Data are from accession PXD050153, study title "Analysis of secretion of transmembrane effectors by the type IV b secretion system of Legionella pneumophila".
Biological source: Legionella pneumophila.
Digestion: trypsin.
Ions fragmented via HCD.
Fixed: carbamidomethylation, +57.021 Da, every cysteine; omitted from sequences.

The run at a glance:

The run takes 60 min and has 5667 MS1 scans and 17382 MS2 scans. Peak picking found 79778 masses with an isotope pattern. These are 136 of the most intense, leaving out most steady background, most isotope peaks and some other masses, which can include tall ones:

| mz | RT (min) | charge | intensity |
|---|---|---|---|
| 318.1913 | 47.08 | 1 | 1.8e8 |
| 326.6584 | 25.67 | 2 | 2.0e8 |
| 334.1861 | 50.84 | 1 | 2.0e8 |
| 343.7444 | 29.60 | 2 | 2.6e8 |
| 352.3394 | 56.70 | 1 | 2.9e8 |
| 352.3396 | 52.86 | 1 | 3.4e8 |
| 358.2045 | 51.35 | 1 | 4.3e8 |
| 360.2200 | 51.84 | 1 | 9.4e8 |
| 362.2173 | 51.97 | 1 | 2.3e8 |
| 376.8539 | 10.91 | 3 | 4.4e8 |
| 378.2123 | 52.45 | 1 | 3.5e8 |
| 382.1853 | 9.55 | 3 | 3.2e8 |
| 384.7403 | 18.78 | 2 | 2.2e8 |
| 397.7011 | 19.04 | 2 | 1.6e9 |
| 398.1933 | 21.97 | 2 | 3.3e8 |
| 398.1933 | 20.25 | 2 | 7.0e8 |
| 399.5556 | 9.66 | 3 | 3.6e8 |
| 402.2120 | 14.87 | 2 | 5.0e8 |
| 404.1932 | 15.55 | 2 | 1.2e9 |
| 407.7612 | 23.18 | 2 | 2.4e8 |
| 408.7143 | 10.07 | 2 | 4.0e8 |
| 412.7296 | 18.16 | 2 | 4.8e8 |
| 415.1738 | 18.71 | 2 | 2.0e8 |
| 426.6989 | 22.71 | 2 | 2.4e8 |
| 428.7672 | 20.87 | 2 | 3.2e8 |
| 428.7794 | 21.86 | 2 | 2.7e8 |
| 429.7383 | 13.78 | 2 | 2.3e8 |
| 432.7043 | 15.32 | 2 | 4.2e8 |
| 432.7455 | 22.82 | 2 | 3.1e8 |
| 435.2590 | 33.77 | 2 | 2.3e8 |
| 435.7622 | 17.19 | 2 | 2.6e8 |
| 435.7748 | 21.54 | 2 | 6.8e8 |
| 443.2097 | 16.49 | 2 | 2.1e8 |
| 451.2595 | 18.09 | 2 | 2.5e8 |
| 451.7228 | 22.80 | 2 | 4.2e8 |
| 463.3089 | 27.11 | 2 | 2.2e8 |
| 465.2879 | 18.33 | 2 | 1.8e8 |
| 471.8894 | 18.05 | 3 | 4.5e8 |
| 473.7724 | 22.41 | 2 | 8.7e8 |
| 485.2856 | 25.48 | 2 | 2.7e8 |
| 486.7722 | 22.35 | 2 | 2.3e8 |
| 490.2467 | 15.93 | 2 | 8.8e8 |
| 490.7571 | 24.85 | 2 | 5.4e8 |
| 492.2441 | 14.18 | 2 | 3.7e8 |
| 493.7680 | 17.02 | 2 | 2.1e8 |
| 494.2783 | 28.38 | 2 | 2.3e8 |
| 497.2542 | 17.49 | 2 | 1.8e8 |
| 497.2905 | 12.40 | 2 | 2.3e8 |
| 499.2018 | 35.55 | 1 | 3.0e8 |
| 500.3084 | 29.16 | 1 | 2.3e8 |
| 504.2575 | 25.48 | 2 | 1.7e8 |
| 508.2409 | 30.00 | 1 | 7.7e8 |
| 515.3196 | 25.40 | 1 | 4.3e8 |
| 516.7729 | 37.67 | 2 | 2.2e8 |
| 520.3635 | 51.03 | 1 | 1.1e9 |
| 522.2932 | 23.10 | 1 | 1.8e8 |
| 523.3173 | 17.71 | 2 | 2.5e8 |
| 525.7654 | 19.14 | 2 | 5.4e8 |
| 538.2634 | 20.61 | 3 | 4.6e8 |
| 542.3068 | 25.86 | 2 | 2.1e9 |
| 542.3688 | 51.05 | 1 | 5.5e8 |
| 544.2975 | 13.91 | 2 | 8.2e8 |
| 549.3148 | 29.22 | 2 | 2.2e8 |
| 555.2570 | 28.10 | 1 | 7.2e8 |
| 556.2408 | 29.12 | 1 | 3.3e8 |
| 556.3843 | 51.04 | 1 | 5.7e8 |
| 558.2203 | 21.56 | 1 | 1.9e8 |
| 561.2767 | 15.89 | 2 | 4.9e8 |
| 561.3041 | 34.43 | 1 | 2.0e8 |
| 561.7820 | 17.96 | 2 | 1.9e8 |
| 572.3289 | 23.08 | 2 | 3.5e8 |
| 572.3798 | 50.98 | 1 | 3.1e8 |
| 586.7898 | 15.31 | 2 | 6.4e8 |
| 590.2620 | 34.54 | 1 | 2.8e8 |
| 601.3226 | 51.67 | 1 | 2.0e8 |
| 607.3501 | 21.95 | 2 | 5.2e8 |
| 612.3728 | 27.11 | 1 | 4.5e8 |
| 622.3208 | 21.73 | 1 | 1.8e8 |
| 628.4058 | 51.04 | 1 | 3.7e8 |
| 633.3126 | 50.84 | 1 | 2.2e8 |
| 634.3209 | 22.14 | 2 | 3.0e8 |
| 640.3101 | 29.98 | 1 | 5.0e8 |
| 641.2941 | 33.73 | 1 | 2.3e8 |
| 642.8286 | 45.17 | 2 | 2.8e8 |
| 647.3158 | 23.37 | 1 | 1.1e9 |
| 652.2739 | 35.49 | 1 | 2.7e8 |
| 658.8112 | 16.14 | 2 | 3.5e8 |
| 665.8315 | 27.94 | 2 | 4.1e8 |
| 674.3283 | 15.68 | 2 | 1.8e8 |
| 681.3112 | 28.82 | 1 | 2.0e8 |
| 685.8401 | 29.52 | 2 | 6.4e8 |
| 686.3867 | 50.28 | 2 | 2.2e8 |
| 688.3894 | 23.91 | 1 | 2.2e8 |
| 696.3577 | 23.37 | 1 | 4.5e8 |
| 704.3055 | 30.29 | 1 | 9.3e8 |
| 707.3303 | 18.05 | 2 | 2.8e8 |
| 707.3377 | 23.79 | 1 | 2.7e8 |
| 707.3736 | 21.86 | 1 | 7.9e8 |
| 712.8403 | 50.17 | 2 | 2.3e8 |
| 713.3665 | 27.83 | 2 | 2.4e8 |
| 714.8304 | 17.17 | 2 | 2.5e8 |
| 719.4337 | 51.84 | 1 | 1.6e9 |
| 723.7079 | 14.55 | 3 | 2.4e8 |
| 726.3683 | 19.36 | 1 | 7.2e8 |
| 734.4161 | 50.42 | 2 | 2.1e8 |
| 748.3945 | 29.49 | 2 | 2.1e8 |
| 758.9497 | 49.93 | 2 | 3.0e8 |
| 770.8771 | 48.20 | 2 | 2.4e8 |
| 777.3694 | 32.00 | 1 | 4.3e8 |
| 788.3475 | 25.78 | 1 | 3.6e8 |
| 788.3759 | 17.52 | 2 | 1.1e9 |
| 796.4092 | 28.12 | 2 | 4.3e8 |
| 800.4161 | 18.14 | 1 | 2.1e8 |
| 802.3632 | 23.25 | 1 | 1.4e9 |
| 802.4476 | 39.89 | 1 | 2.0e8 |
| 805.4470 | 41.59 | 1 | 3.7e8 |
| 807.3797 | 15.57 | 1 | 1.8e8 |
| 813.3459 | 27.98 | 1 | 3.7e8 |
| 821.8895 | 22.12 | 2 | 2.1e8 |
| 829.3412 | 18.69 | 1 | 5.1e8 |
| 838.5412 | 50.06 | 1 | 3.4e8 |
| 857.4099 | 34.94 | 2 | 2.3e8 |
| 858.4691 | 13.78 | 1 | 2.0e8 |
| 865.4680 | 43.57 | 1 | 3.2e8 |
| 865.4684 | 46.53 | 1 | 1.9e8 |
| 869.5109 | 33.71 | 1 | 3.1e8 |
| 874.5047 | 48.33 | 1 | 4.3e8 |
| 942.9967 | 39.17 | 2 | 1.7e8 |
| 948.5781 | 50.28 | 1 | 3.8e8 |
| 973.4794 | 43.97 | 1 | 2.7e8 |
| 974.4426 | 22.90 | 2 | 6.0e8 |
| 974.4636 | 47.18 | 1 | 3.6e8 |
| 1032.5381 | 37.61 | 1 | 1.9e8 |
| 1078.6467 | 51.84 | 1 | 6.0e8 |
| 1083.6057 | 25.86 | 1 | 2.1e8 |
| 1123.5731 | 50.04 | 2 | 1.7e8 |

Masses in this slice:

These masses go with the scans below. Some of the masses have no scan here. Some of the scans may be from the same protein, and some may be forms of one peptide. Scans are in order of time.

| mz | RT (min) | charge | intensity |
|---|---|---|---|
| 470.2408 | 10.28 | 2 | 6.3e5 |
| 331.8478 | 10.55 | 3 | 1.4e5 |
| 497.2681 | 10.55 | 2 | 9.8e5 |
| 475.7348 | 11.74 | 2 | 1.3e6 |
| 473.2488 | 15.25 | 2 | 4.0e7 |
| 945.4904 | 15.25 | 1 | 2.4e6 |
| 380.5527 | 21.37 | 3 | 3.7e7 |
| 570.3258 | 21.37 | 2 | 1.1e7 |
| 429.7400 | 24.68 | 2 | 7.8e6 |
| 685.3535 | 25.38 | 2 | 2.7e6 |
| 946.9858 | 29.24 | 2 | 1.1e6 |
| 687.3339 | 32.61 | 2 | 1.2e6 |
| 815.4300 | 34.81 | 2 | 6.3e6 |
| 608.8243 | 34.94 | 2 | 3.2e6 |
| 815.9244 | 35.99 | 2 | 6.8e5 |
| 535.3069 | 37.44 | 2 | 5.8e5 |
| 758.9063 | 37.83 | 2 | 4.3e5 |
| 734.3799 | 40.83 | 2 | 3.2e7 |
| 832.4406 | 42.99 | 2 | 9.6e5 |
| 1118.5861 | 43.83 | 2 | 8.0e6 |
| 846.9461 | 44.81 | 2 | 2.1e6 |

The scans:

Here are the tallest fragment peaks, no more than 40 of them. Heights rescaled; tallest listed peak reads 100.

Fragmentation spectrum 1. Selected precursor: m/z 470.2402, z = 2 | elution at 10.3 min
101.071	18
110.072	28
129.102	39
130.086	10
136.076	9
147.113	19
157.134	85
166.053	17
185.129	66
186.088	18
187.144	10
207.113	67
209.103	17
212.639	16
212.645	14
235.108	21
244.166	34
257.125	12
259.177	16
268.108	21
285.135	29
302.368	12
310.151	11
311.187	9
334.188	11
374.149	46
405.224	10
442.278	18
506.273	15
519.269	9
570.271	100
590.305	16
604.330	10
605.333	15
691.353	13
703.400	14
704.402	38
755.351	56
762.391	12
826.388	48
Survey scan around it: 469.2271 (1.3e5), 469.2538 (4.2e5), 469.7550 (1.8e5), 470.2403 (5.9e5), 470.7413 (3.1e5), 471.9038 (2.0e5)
Possible sequences:
* IAGQPVHAM[Oxidation] (very high, 99%)
Annotation:
imm(Q): 101.07
imm(H): 110.07
a2: 157.13
y1: 166.05
b2: 185.13
int(GQ): 186.09
int(HA): 209.10
int(AGQ): 257.13
y3-CH4SO: 310.15
int(PVH): 334.19
y3: 374.15
int(PVHA): 405.22
y5-CH4SO: 506.27
y5: 570.27
y7-CH4SO: 691.35
y7: 755.35
y8-CH4SO: 762.39
y8: 826.39

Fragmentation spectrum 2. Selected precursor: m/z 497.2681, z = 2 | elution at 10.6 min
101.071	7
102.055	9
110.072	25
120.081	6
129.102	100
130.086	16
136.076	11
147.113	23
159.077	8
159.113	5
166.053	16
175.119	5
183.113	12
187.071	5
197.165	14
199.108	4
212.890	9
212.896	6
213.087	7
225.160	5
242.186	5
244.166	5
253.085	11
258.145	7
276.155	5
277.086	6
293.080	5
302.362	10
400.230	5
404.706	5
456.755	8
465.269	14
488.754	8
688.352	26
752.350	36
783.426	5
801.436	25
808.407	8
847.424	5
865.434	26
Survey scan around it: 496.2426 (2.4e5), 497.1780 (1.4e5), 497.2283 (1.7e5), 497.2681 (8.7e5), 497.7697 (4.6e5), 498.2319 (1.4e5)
Possible sequences:
* KLSEM[Oxidation]LEK (very high, 99%)
Annotation:
imm(E): 102.06
y1-H2O: 129.10
y1-NH3: 130.09
y1: 147.11
b2-NH3: 225.16
b2: 242.19
y2-H2O: 258.15
y2: 276.16
precursor-CH4SO++: 465.27
precursor-NH3++: 488.75
y6-CH4SO: 688.35
y6: 752.35
b7-CH4SO: 783.43
y7-CH4SO: 801.44
b7: 847.42
y7: 865.43

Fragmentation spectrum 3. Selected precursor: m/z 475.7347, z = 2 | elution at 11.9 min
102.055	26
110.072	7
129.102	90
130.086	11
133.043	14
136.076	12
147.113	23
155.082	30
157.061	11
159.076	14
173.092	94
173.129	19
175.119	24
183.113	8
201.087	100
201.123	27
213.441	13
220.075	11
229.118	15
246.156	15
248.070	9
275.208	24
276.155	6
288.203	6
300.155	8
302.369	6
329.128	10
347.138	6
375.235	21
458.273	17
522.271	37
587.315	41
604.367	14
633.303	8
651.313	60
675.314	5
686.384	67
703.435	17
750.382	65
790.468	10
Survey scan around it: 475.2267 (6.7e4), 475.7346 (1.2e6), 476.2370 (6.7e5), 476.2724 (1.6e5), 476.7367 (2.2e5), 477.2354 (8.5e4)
Possible sequences:
* AEVEM[Oxidation]SIR (very high, 99%)
Annotation:
imm(E): 102.06
a2: 173.09
int(SI-CO): 173.13
y1: 175.12
int(SI-H2O): 183.11
b2: 201.09
int(SI): 201.12
int(EV): 229.12
y2: 288.20
b3: 300.16
y3: 375.24
y4-CH4SO: 458.27
y4: 522.27
y5-CH4SO: 587.32
y5-H2O: 633.30
y5: 651.31
y6-CH4SO: 686.38
y6: 750.38

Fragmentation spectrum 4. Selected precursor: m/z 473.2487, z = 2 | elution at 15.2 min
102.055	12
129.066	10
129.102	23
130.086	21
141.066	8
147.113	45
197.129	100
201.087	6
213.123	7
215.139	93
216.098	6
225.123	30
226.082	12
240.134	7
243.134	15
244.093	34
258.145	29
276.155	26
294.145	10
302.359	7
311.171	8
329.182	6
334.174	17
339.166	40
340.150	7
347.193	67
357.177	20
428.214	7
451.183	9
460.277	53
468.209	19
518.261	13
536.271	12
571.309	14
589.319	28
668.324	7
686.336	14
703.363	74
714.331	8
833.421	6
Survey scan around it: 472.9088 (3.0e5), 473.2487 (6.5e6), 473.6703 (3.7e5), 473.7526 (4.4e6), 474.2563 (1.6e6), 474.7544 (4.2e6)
Possible sequences:
* ELNELAEK (very high, 99%)
Annotation:
a1: 102.06
y1-H2O: 129.10
y1-NH3: 130.09
y1: 147.11
int(AE): 201.09
a2: 215.14
int(NE-CO): 216.10
b2-H2O: 225.12
int(NE-H2O): 226.08
b2: 243.13
int(NE): 244.09
y2-H2O: 258.15
y2: 276.16
a3: 329.18
b3-H2O: 339.17
b3-NH3: 340.15
y3: 347.19
b3: 357.18
int(NELA): 428.21
y4: 460.28
b4-H2O: 468.21
y5-H2O: 571.31
y5: 589.32
y6-NH3: 686.34
y6: 703.36

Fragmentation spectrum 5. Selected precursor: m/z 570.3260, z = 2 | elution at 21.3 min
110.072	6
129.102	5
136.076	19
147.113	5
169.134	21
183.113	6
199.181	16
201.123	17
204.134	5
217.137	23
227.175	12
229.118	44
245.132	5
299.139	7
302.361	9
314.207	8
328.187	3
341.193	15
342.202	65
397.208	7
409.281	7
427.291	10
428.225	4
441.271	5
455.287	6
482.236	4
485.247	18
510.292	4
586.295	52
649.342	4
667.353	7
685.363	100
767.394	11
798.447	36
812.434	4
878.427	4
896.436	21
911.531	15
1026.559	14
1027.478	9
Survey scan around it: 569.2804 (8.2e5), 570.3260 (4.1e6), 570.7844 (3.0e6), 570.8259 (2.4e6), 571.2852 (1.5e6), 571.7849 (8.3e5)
Possible sequences:
* IDLIVTGSHGK (very high, 99%)
Annotation:
imm(H): 110.07
y1-H2O: 129.10
y1: 147.11
int(LI-CO): 199.18
a2: 201.12
y2: 204.13
int(LI): 227.18
b2: 229.12
a3: 314.21
y3: 341.19
b3: 342.20
a4: 427.29
y4: 428.23
int(DLIV): 441.27
b4: 455.29
y5: 485.25
y6: 586.30
y7-H2O: 667.35
y7: 685.36
y8: 798.45
y9: 911.53
y10: 1026.56

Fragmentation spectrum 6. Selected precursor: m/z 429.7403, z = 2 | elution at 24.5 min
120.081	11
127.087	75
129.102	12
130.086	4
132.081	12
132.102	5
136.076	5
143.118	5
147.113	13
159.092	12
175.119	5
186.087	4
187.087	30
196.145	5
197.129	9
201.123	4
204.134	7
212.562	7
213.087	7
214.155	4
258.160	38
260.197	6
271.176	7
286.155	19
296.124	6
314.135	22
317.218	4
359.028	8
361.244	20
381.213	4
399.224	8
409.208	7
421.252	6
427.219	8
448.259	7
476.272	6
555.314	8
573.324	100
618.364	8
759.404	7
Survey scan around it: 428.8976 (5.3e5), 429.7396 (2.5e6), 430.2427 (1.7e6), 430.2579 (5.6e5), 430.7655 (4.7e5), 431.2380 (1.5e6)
Possible sequences:
* VWPDTLK (very high, 98%)
Annotation:
y1-H2O: 129.10
y1-NH3: 130.09
y1: 147.11
imm(W): 159.09
int(PD): 213.09
a2: 258.16
y2: 260.20
b2: 286.16
int(PDT-H2O): 296.12
int(PDT): 314.14
y3: 361.24
int(PDTL): 427.22
y4: 476.27
y5-H2O: 555.31
y5: 573.32
y6: 759.40

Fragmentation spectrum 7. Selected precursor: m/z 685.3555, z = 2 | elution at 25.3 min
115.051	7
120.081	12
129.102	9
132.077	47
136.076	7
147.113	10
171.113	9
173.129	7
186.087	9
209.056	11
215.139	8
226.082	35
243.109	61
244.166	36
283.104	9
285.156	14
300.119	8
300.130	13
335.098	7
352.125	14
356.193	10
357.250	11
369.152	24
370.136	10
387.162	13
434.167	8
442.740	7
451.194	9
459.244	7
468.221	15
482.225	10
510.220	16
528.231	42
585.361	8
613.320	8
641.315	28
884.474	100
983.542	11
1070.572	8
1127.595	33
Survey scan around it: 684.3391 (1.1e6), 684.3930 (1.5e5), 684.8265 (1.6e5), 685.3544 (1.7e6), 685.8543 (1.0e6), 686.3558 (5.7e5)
Possible sequences:
* NQGSVPSDLDIPK (very high, 99%)
Annotation:
y1-H2O: 129.10
y1: 147.11
int(QG): 186.09
b2-NH3: 226.08
b2: 243.11
y2: 244.17
b3-NH3: 283.10
int(PSD): 300.12
b3: 300.13
y3: 357.25
b4-H2O: 369.15
b4-NH3: 370.14
b4: 387.16
y8++: 442.74
b5-H2O: 468.22
int(PSDLD): 528.23
y5: 585.36
int(PSDLDI): 641.32
y8: 884.47
y9: 983.54
y10: 1070.57
y11: 1127.60

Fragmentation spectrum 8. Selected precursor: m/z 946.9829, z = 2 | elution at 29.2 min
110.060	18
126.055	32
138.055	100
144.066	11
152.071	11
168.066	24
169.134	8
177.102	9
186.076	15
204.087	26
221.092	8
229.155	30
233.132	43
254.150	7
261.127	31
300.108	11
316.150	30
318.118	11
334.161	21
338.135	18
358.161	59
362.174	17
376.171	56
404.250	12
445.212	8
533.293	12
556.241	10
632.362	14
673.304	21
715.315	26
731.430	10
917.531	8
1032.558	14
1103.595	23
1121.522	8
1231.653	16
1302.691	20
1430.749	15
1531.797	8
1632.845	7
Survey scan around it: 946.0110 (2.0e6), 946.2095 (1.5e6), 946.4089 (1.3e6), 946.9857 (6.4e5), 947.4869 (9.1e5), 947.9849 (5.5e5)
Possible sequences:
* M[Oxidation]ITTGAAQADSVVVESGLK (very high, 99%)
Annotation:
a2: 233.13
b2: 261.13
int(VES): 316.15
b3: 362.17
y4: 404.25
b4-H2O: 445.21
y5: 533.29
y6: 632.36
y7: 731.43
y9: 917.53
y10: 1032.56
y11: 1103.60
y12: 1231.65
y13: 1302.69
y15: 1430.75
y16: 1531.80
y17: 1632.85

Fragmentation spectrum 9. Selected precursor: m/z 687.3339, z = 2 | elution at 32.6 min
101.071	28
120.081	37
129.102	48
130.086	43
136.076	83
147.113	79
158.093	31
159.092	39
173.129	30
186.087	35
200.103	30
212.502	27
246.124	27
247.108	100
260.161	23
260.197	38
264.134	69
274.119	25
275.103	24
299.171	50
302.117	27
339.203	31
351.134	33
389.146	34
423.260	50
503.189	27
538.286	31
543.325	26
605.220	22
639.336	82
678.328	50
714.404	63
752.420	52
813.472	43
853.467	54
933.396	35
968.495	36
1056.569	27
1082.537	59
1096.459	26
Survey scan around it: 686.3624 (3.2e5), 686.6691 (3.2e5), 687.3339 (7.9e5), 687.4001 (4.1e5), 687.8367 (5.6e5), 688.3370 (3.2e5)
Possible sequences:
* QYNDTLTDYLK (very high, 99%)
Annotation:
a1: 101.07
y1-H2O: 129.10
y1-NH3: 130.09
imm(Y): 136.08
y1: 147.11
y2: 260.20
a2: 264.13
b2-H2O: 274.12
b2-NH3: 275.10
b3-NH3: 389.15
y3: 423.26
b4-H2O: 503.19
y4: 538.29
b5-NH3: 605.22
y5: 639.34
precursor-H2O++: 678.33
y6: 752.42
y7: 853.47
b8-H2O: 933.40
y8: 968.50
y9: 1082.54
b9-H2O: 1096.46

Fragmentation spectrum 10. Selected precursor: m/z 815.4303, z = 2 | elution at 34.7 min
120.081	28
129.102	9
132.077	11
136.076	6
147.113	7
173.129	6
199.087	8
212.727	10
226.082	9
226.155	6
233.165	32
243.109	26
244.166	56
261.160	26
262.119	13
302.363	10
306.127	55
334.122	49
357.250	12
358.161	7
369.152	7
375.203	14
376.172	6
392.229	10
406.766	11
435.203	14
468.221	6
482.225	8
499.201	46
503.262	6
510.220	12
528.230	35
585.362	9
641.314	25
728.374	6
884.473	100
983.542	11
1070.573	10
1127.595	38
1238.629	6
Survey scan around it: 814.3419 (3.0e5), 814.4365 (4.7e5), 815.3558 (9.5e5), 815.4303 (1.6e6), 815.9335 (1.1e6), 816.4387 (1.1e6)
Compared with scan 7, this peptide measures about 260.15 Da heavier. Recurring here: that scan's y1, y2, y3, y5, y8, y9, y10 and y11. Shifted by that mass: scan 7's b2 to 503.26 (b4 here).
Possible sequences:
* LFNQGSVPSDLDIPK (very high, 99%)
Annotation:
imm(F): 120.08
y1-H2O: 129.10
y1: 147.11
y2-H2O: 226.16
a2: 233.17
int(NQ): 243.11
y2: 244.17
b2: 261.16
int(FN): 262.12
y3: 357.25
b3: 375.20
b4: 503.26
int(PSDLD): 528.23
y5: 585.36
int(PSDLDI): 641.31
b7-H2O: 728.37
y8: 884.47
y9: 983.54
y10: 1070.57
y11: 1127.60
y12-NH3: 1238.63

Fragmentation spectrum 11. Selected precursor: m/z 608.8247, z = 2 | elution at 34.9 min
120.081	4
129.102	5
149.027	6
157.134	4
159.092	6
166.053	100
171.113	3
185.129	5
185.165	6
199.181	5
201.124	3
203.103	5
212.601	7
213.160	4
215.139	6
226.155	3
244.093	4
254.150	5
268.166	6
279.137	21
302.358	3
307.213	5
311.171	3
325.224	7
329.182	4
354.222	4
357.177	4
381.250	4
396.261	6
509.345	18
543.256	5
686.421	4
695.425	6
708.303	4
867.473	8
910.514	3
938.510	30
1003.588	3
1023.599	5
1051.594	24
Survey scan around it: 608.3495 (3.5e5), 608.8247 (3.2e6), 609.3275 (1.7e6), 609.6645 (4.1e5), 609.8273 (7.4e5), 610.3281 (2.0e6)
Possible sequences:
* KPVAIWGDALM[Oxidation] (very high, 99%)
Annotation:
int(AI-CO): 157.13
imm(W): 159.09
y1: 166.05
int(VA): 171.11
int(AI): 185.13
y2-CH4SO: 215.14
b2: 226.16
int(GDA): 244.09
int(PVA): 268.17
y2: 279.14
b3-H2O: 307.21
b3: 325.22
int(GDAL): 357.18
int(PVAI): 381.25
b4: 396.26
b5: 509.35
b6: 695.43
y6: 708.30
b8: 867.47
a9: 910.51
b9: 938.51
a10: 1023.60
b10: 1051.59

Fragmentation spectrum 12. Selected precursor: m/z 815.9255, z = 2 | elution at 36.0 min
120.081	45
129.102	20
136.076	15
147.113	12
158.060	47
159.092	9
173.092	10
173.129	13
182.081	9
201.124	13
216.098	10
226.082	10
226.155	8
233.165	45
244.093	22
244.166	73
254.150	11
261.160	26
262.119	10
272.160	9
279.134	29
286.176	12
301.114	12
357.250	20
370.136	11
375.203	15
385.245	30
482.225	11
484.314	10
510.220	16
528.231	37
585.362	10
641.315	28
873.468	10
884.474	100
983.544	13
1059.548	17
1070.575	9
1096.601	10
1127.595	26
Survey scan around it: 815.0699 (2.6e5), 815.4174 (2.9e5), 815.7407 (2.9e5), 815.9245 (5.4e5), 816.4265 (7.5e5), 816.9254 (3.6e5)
Possible sequences:
* LFNQGSVPSDLDIPK selected as M+1 (moderate, 70%)
* LFNQ[Deamidated]GSVPSDLDIPK (very low, 20%)
A deamidated peptide is hard to tell from a heavier isotope of the unmodified one.
Annotation, assuming the first:
imm(F): 120.08
y1-H2O: 129.10
y1: 147.11
y2-H2O: 226.16
a2: 233.17
y2: 244.17
b2: 261.16
int(FN): 262.12
y3: 357.25
b3: 375.20
int(PSDLD): 528.23
y5: 585.36
int(PSDLDI): 641.32
y8: 884.47
y9: 983.54
y10: 1070.58
y11: 1127.60

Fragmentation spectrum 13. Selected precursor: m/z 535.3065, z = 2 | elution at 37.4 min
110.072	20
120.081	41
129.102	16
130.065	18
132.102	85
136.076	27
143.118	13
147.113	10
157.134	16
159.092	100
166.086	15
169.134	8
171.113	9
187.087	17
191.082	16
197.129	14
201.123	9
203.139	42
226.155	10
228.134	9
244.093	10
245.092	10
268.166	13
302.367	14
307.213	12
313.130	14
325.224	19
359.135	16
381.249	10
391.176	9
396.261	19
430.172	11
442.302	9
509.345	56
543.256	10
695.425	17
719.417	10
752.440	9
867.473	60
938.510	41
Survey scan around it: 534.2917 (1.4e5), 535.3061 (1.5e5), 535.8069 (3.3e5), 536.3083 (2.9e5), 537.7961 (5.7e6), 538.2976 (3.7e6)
Against scan 11, this peptide measures about 147.04 Da lighter. The peaks in common include that scan's b2, b3, b4, b5, b6, b8 and b9. Shifted by that mass: that scan's y2 to 132.10 (y1 here).
Possible sequences:
* KPVAIWGDAL (very high, 99%)
Annotation:
y1: 132.10
int(VA-CO): 143.12
imm(W): 159.09
int(PV-CO): 169.13
int(VA): 171.11
int(PV): 197.13
y2: 203.14
b2: 226.16
int(GDA): 244.09
int(PVA): 268.17
b3-H2O: 307.21
b3: 325.22
int(WGD): 359.14
int(PVAI): 381.25
b4: 396.26
int(WGDA): 430.17
b5: 509.35
y5-H2O: 543.26
b6: 695.43
b7: 752.44
b8: 867.47
b9: 938.51

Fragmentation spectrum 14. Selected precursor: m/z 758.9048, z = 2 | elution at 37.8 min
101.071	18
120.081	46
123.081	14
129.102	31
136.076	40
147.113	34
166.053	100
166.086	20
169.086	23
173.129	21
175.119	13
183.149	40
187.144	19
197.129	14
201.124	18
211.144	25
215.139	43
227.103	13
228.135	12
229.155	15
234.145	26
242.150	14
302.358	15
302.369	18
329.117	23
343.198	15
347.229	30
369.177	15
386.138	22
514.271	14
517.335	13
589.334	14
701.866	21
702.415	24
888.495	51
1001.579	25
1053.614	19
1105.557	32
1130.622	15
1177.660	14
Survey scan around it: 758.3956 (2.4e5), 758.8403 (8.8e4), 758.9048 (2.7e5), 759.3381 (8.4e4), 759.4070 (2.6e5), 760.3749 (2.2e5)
Possible sequences:
* VGTEELWNAGLISK (very high, 99%)
Annotation:
a2: 129.10
y1: 147.11
y2: 234.15
int(AGL): 242.15
y7-NH3++: 343.20
y3: 347.23
b4-H2O: 369.18
y5: 517.34
y7: 702.42
y8: 888.50
y9: 1001.58
y10: 1130.62

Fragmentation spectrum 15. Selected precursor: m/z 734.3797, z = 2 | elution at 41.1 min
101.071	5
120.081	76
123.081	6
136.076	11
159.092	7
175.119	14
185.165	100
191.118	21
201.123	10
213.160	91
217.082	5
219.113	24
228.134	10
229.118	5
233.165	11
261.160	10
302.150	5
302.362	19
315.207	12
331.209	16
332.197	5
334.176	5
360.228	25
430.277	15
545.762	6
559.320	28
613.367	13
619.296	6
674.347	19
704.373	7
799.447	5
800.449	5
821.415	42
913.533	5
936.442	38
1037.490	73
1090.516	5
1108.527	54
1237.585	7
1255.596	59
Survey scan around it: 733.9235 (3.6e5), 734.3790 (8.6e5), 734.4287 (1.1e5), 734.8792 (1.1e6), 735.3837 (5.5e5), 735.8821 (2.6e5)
Possible sequences:
* VLFATDFDEVGVR (very high, 99%)
Annotation:
imm(F): 120.08
y1: 175.12
a2: 185.17
int(FA-CO): 191.12
int(EV-CO): 201.12
b2: 213.16
int(TD): 217.08
int(FA): 219.11
int(EV): 229.12
int(LF-CO): 233.17
int(LF): 261.16
y3: 331.21
int(LFA): 332.20
b3: 360.23
y4: 430.28
y10-H2O++: 545.76
y5: 559.32
y11-H2O++: 619.30
y6: 674.35
y7: 821.42
y8: 936.44
y9: 1037.49
y10-H2O: 1090.52
y10: 1108.53
y11-H2O: 1237.59
y11: 1255.60

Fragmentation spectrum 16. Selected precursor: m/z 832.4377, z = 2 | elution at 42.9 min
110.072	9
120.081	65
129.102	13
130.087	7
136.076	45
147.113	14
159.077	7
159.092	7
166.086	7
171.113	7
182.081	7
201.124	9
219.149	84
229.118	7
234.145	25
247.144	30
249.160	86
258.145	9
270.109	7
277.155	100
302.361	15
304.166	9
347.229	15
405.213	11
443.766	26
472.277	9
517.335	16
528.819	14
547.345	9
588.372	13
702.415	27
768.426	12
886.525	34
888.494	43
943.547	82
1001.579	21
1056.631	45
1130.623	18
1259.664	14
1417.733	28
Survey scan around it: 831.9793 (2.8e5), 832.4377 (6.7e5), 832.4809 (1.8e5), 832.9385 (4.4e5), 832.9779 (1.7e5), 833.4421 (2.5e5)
Against scan 14, the neutral mass is about 147.07 Da heavier. Shared peaks include that scan's y1, y2, y3, y5, y7, y8, y9 and y10.
Possible sequences:
* FVGTEELWNAGLISK (very high, 99%)
Annotation:
imm(F): 120.08
y1-H2O: 129.10
y1-NH3: 130.09
y1: 147.11
int(GT): 159.08
imm(W): 159.09
int(GL): 171.11
int(IS): 201.12
a2: 219.15
y2: 234.15
b2: 247.14
int(VGT): 258.15
b3: 304.17
y3: 347.23
b4: 405.21
y5: 517.34
y6: 588.37
y7: 702.42
y8: 888.49
y9: 1001.58
y10: 1130.62
y11: 1259.66
y13: 1417.73

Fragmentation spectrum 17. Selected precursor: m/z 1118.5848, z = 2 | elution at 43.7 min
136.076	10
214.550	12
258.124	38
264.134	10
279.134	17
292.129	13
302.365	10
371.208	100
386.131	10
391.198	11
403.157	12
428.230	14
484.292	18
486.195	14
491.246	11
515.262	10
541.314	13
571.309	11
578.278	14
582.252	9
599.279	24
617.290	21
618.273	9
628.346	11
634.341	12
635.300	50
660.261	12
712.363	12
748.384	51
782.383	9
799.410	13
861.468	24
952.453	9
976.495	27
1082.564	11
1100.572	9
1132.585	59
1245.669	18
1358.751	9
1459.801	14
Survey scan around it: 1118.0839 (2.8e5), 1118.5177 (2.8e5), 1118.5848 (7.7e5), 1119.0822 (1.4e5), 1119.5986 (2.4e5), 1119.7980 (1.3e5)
Possible sequences:
* QYVGNDVTLIGVGGIDSLESAK selected as M+1 (high, 90%)
Annotation:
imm(Y): 136.08
a2: 264.13
b2: 292.13
b3: 391.20
y6: 634.34
b6-NH3: 660.26
y10: 976.50
y12: 1132.59
y13: 1245.67
y14: 1358.75
y15: 1459.80

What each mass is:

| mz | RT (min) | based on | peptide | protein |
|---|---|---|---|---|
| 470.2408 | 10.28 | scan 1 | IAGQPVHAM[Oxidation] | pyrD |
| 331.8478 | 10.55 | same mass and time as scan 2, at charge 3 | KLSEM[Oxidation]LEK | HlyD family efflux transporter periplasmic adaptor subunit (A0AAN5PF27) |
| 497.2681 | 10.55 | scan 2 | KLSEM[Oxidation]LEK | HlyD family efflux transporter periplasmic adaptor subunit (A0AAN5PF27) |
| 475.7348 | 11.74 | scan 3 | AEVEM[Oxidation]SIR | uspA |
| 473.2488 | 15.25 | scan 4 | ELNELAEK | uspA |
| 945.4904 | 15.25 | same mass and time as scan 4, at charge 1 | ELNELAEK | uspA |
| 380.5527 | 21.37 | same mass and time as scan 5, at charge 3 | IDLIVTGSHGK | uspA |
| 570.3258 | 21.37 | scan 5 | IDLIVTGSHGK | uspA |
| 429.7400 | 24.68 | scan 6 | VWPDTLK | ftsQ |
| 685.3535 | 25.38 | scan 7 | NQGSVPSDLDIPK | ftsQ |
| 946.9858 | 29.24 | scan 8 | M[Oxidation]ITTGAAQADSVVVESGLK | HlyD family efflux transporter periplasmic adaptor subunit (A0AAN5PF27) |
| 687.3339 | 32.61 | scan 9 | QYNDTLTDYLK | HlyD family efflux transporter periplasmic adaptor subunit (A0AAN5PF27) |
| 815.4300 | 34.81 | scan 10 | LFNQGSVPSDLDIPK | ftsQ |
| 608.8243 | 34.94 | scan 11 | KPVAIWGDALM[Oxidation] | ftsQ |
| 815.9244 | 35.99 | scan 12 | LFNQGSVPSDLDIPK selected as M+1 (uncertain) | ftsQ |
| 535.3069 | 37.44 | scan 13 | KPVAIWGDAL | ftsQ |
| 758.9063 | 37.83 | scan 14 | VGTEELWNAGLISK | HlyD family efflux transporter periplasmic adaptor subunit (A0AAN5PF27) |
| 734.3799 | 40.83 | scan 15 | VLFATDFDEVGVR | uspA |
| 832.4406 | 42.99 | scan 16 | FVGTEELWNAGLISK | HlyD family efflux transporter periplasmic adaptor subunit (A0AAN5PF27) |
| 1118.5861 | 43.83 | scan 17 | QYVGNDVTLIGVGGIDSLESAK selected as M+1 | pyrD |
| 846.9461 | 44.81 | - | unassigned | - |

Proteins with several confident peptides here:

- Scans 1 and 17: 2 peptides of Dihydroorotate dehydrogenase (quinone) (pyrD, Q5ZUH7). These scans cover residues 36-44 and 278-299 of its 333 residues.
- Scans 2, 8, 9, 14 and 16: 5 peptides of HlyD family efflux transporter periplasmic adaptor subunit (JBJ86_03650, A0AAN5PF27). These scans cover residues 95-105, 117-131, 154-161 and 355-373 of its 381 residues.
- Scans 3, 4, 5 and 15: 4 peptides of Universal stress protein (uspA, A0A130PQU0). These scans cover residues 5-17, 54-61, 67-74 and 102-112 of its 143 residues.
- Scans 6, 7, 10, 11, 12 and 13: 5 peptides of Cell division protein FtsQ (ftsQ, A0A2S6EV54). These scans cover residues 96-102, 109-119 and 125-139 of its 239 residues.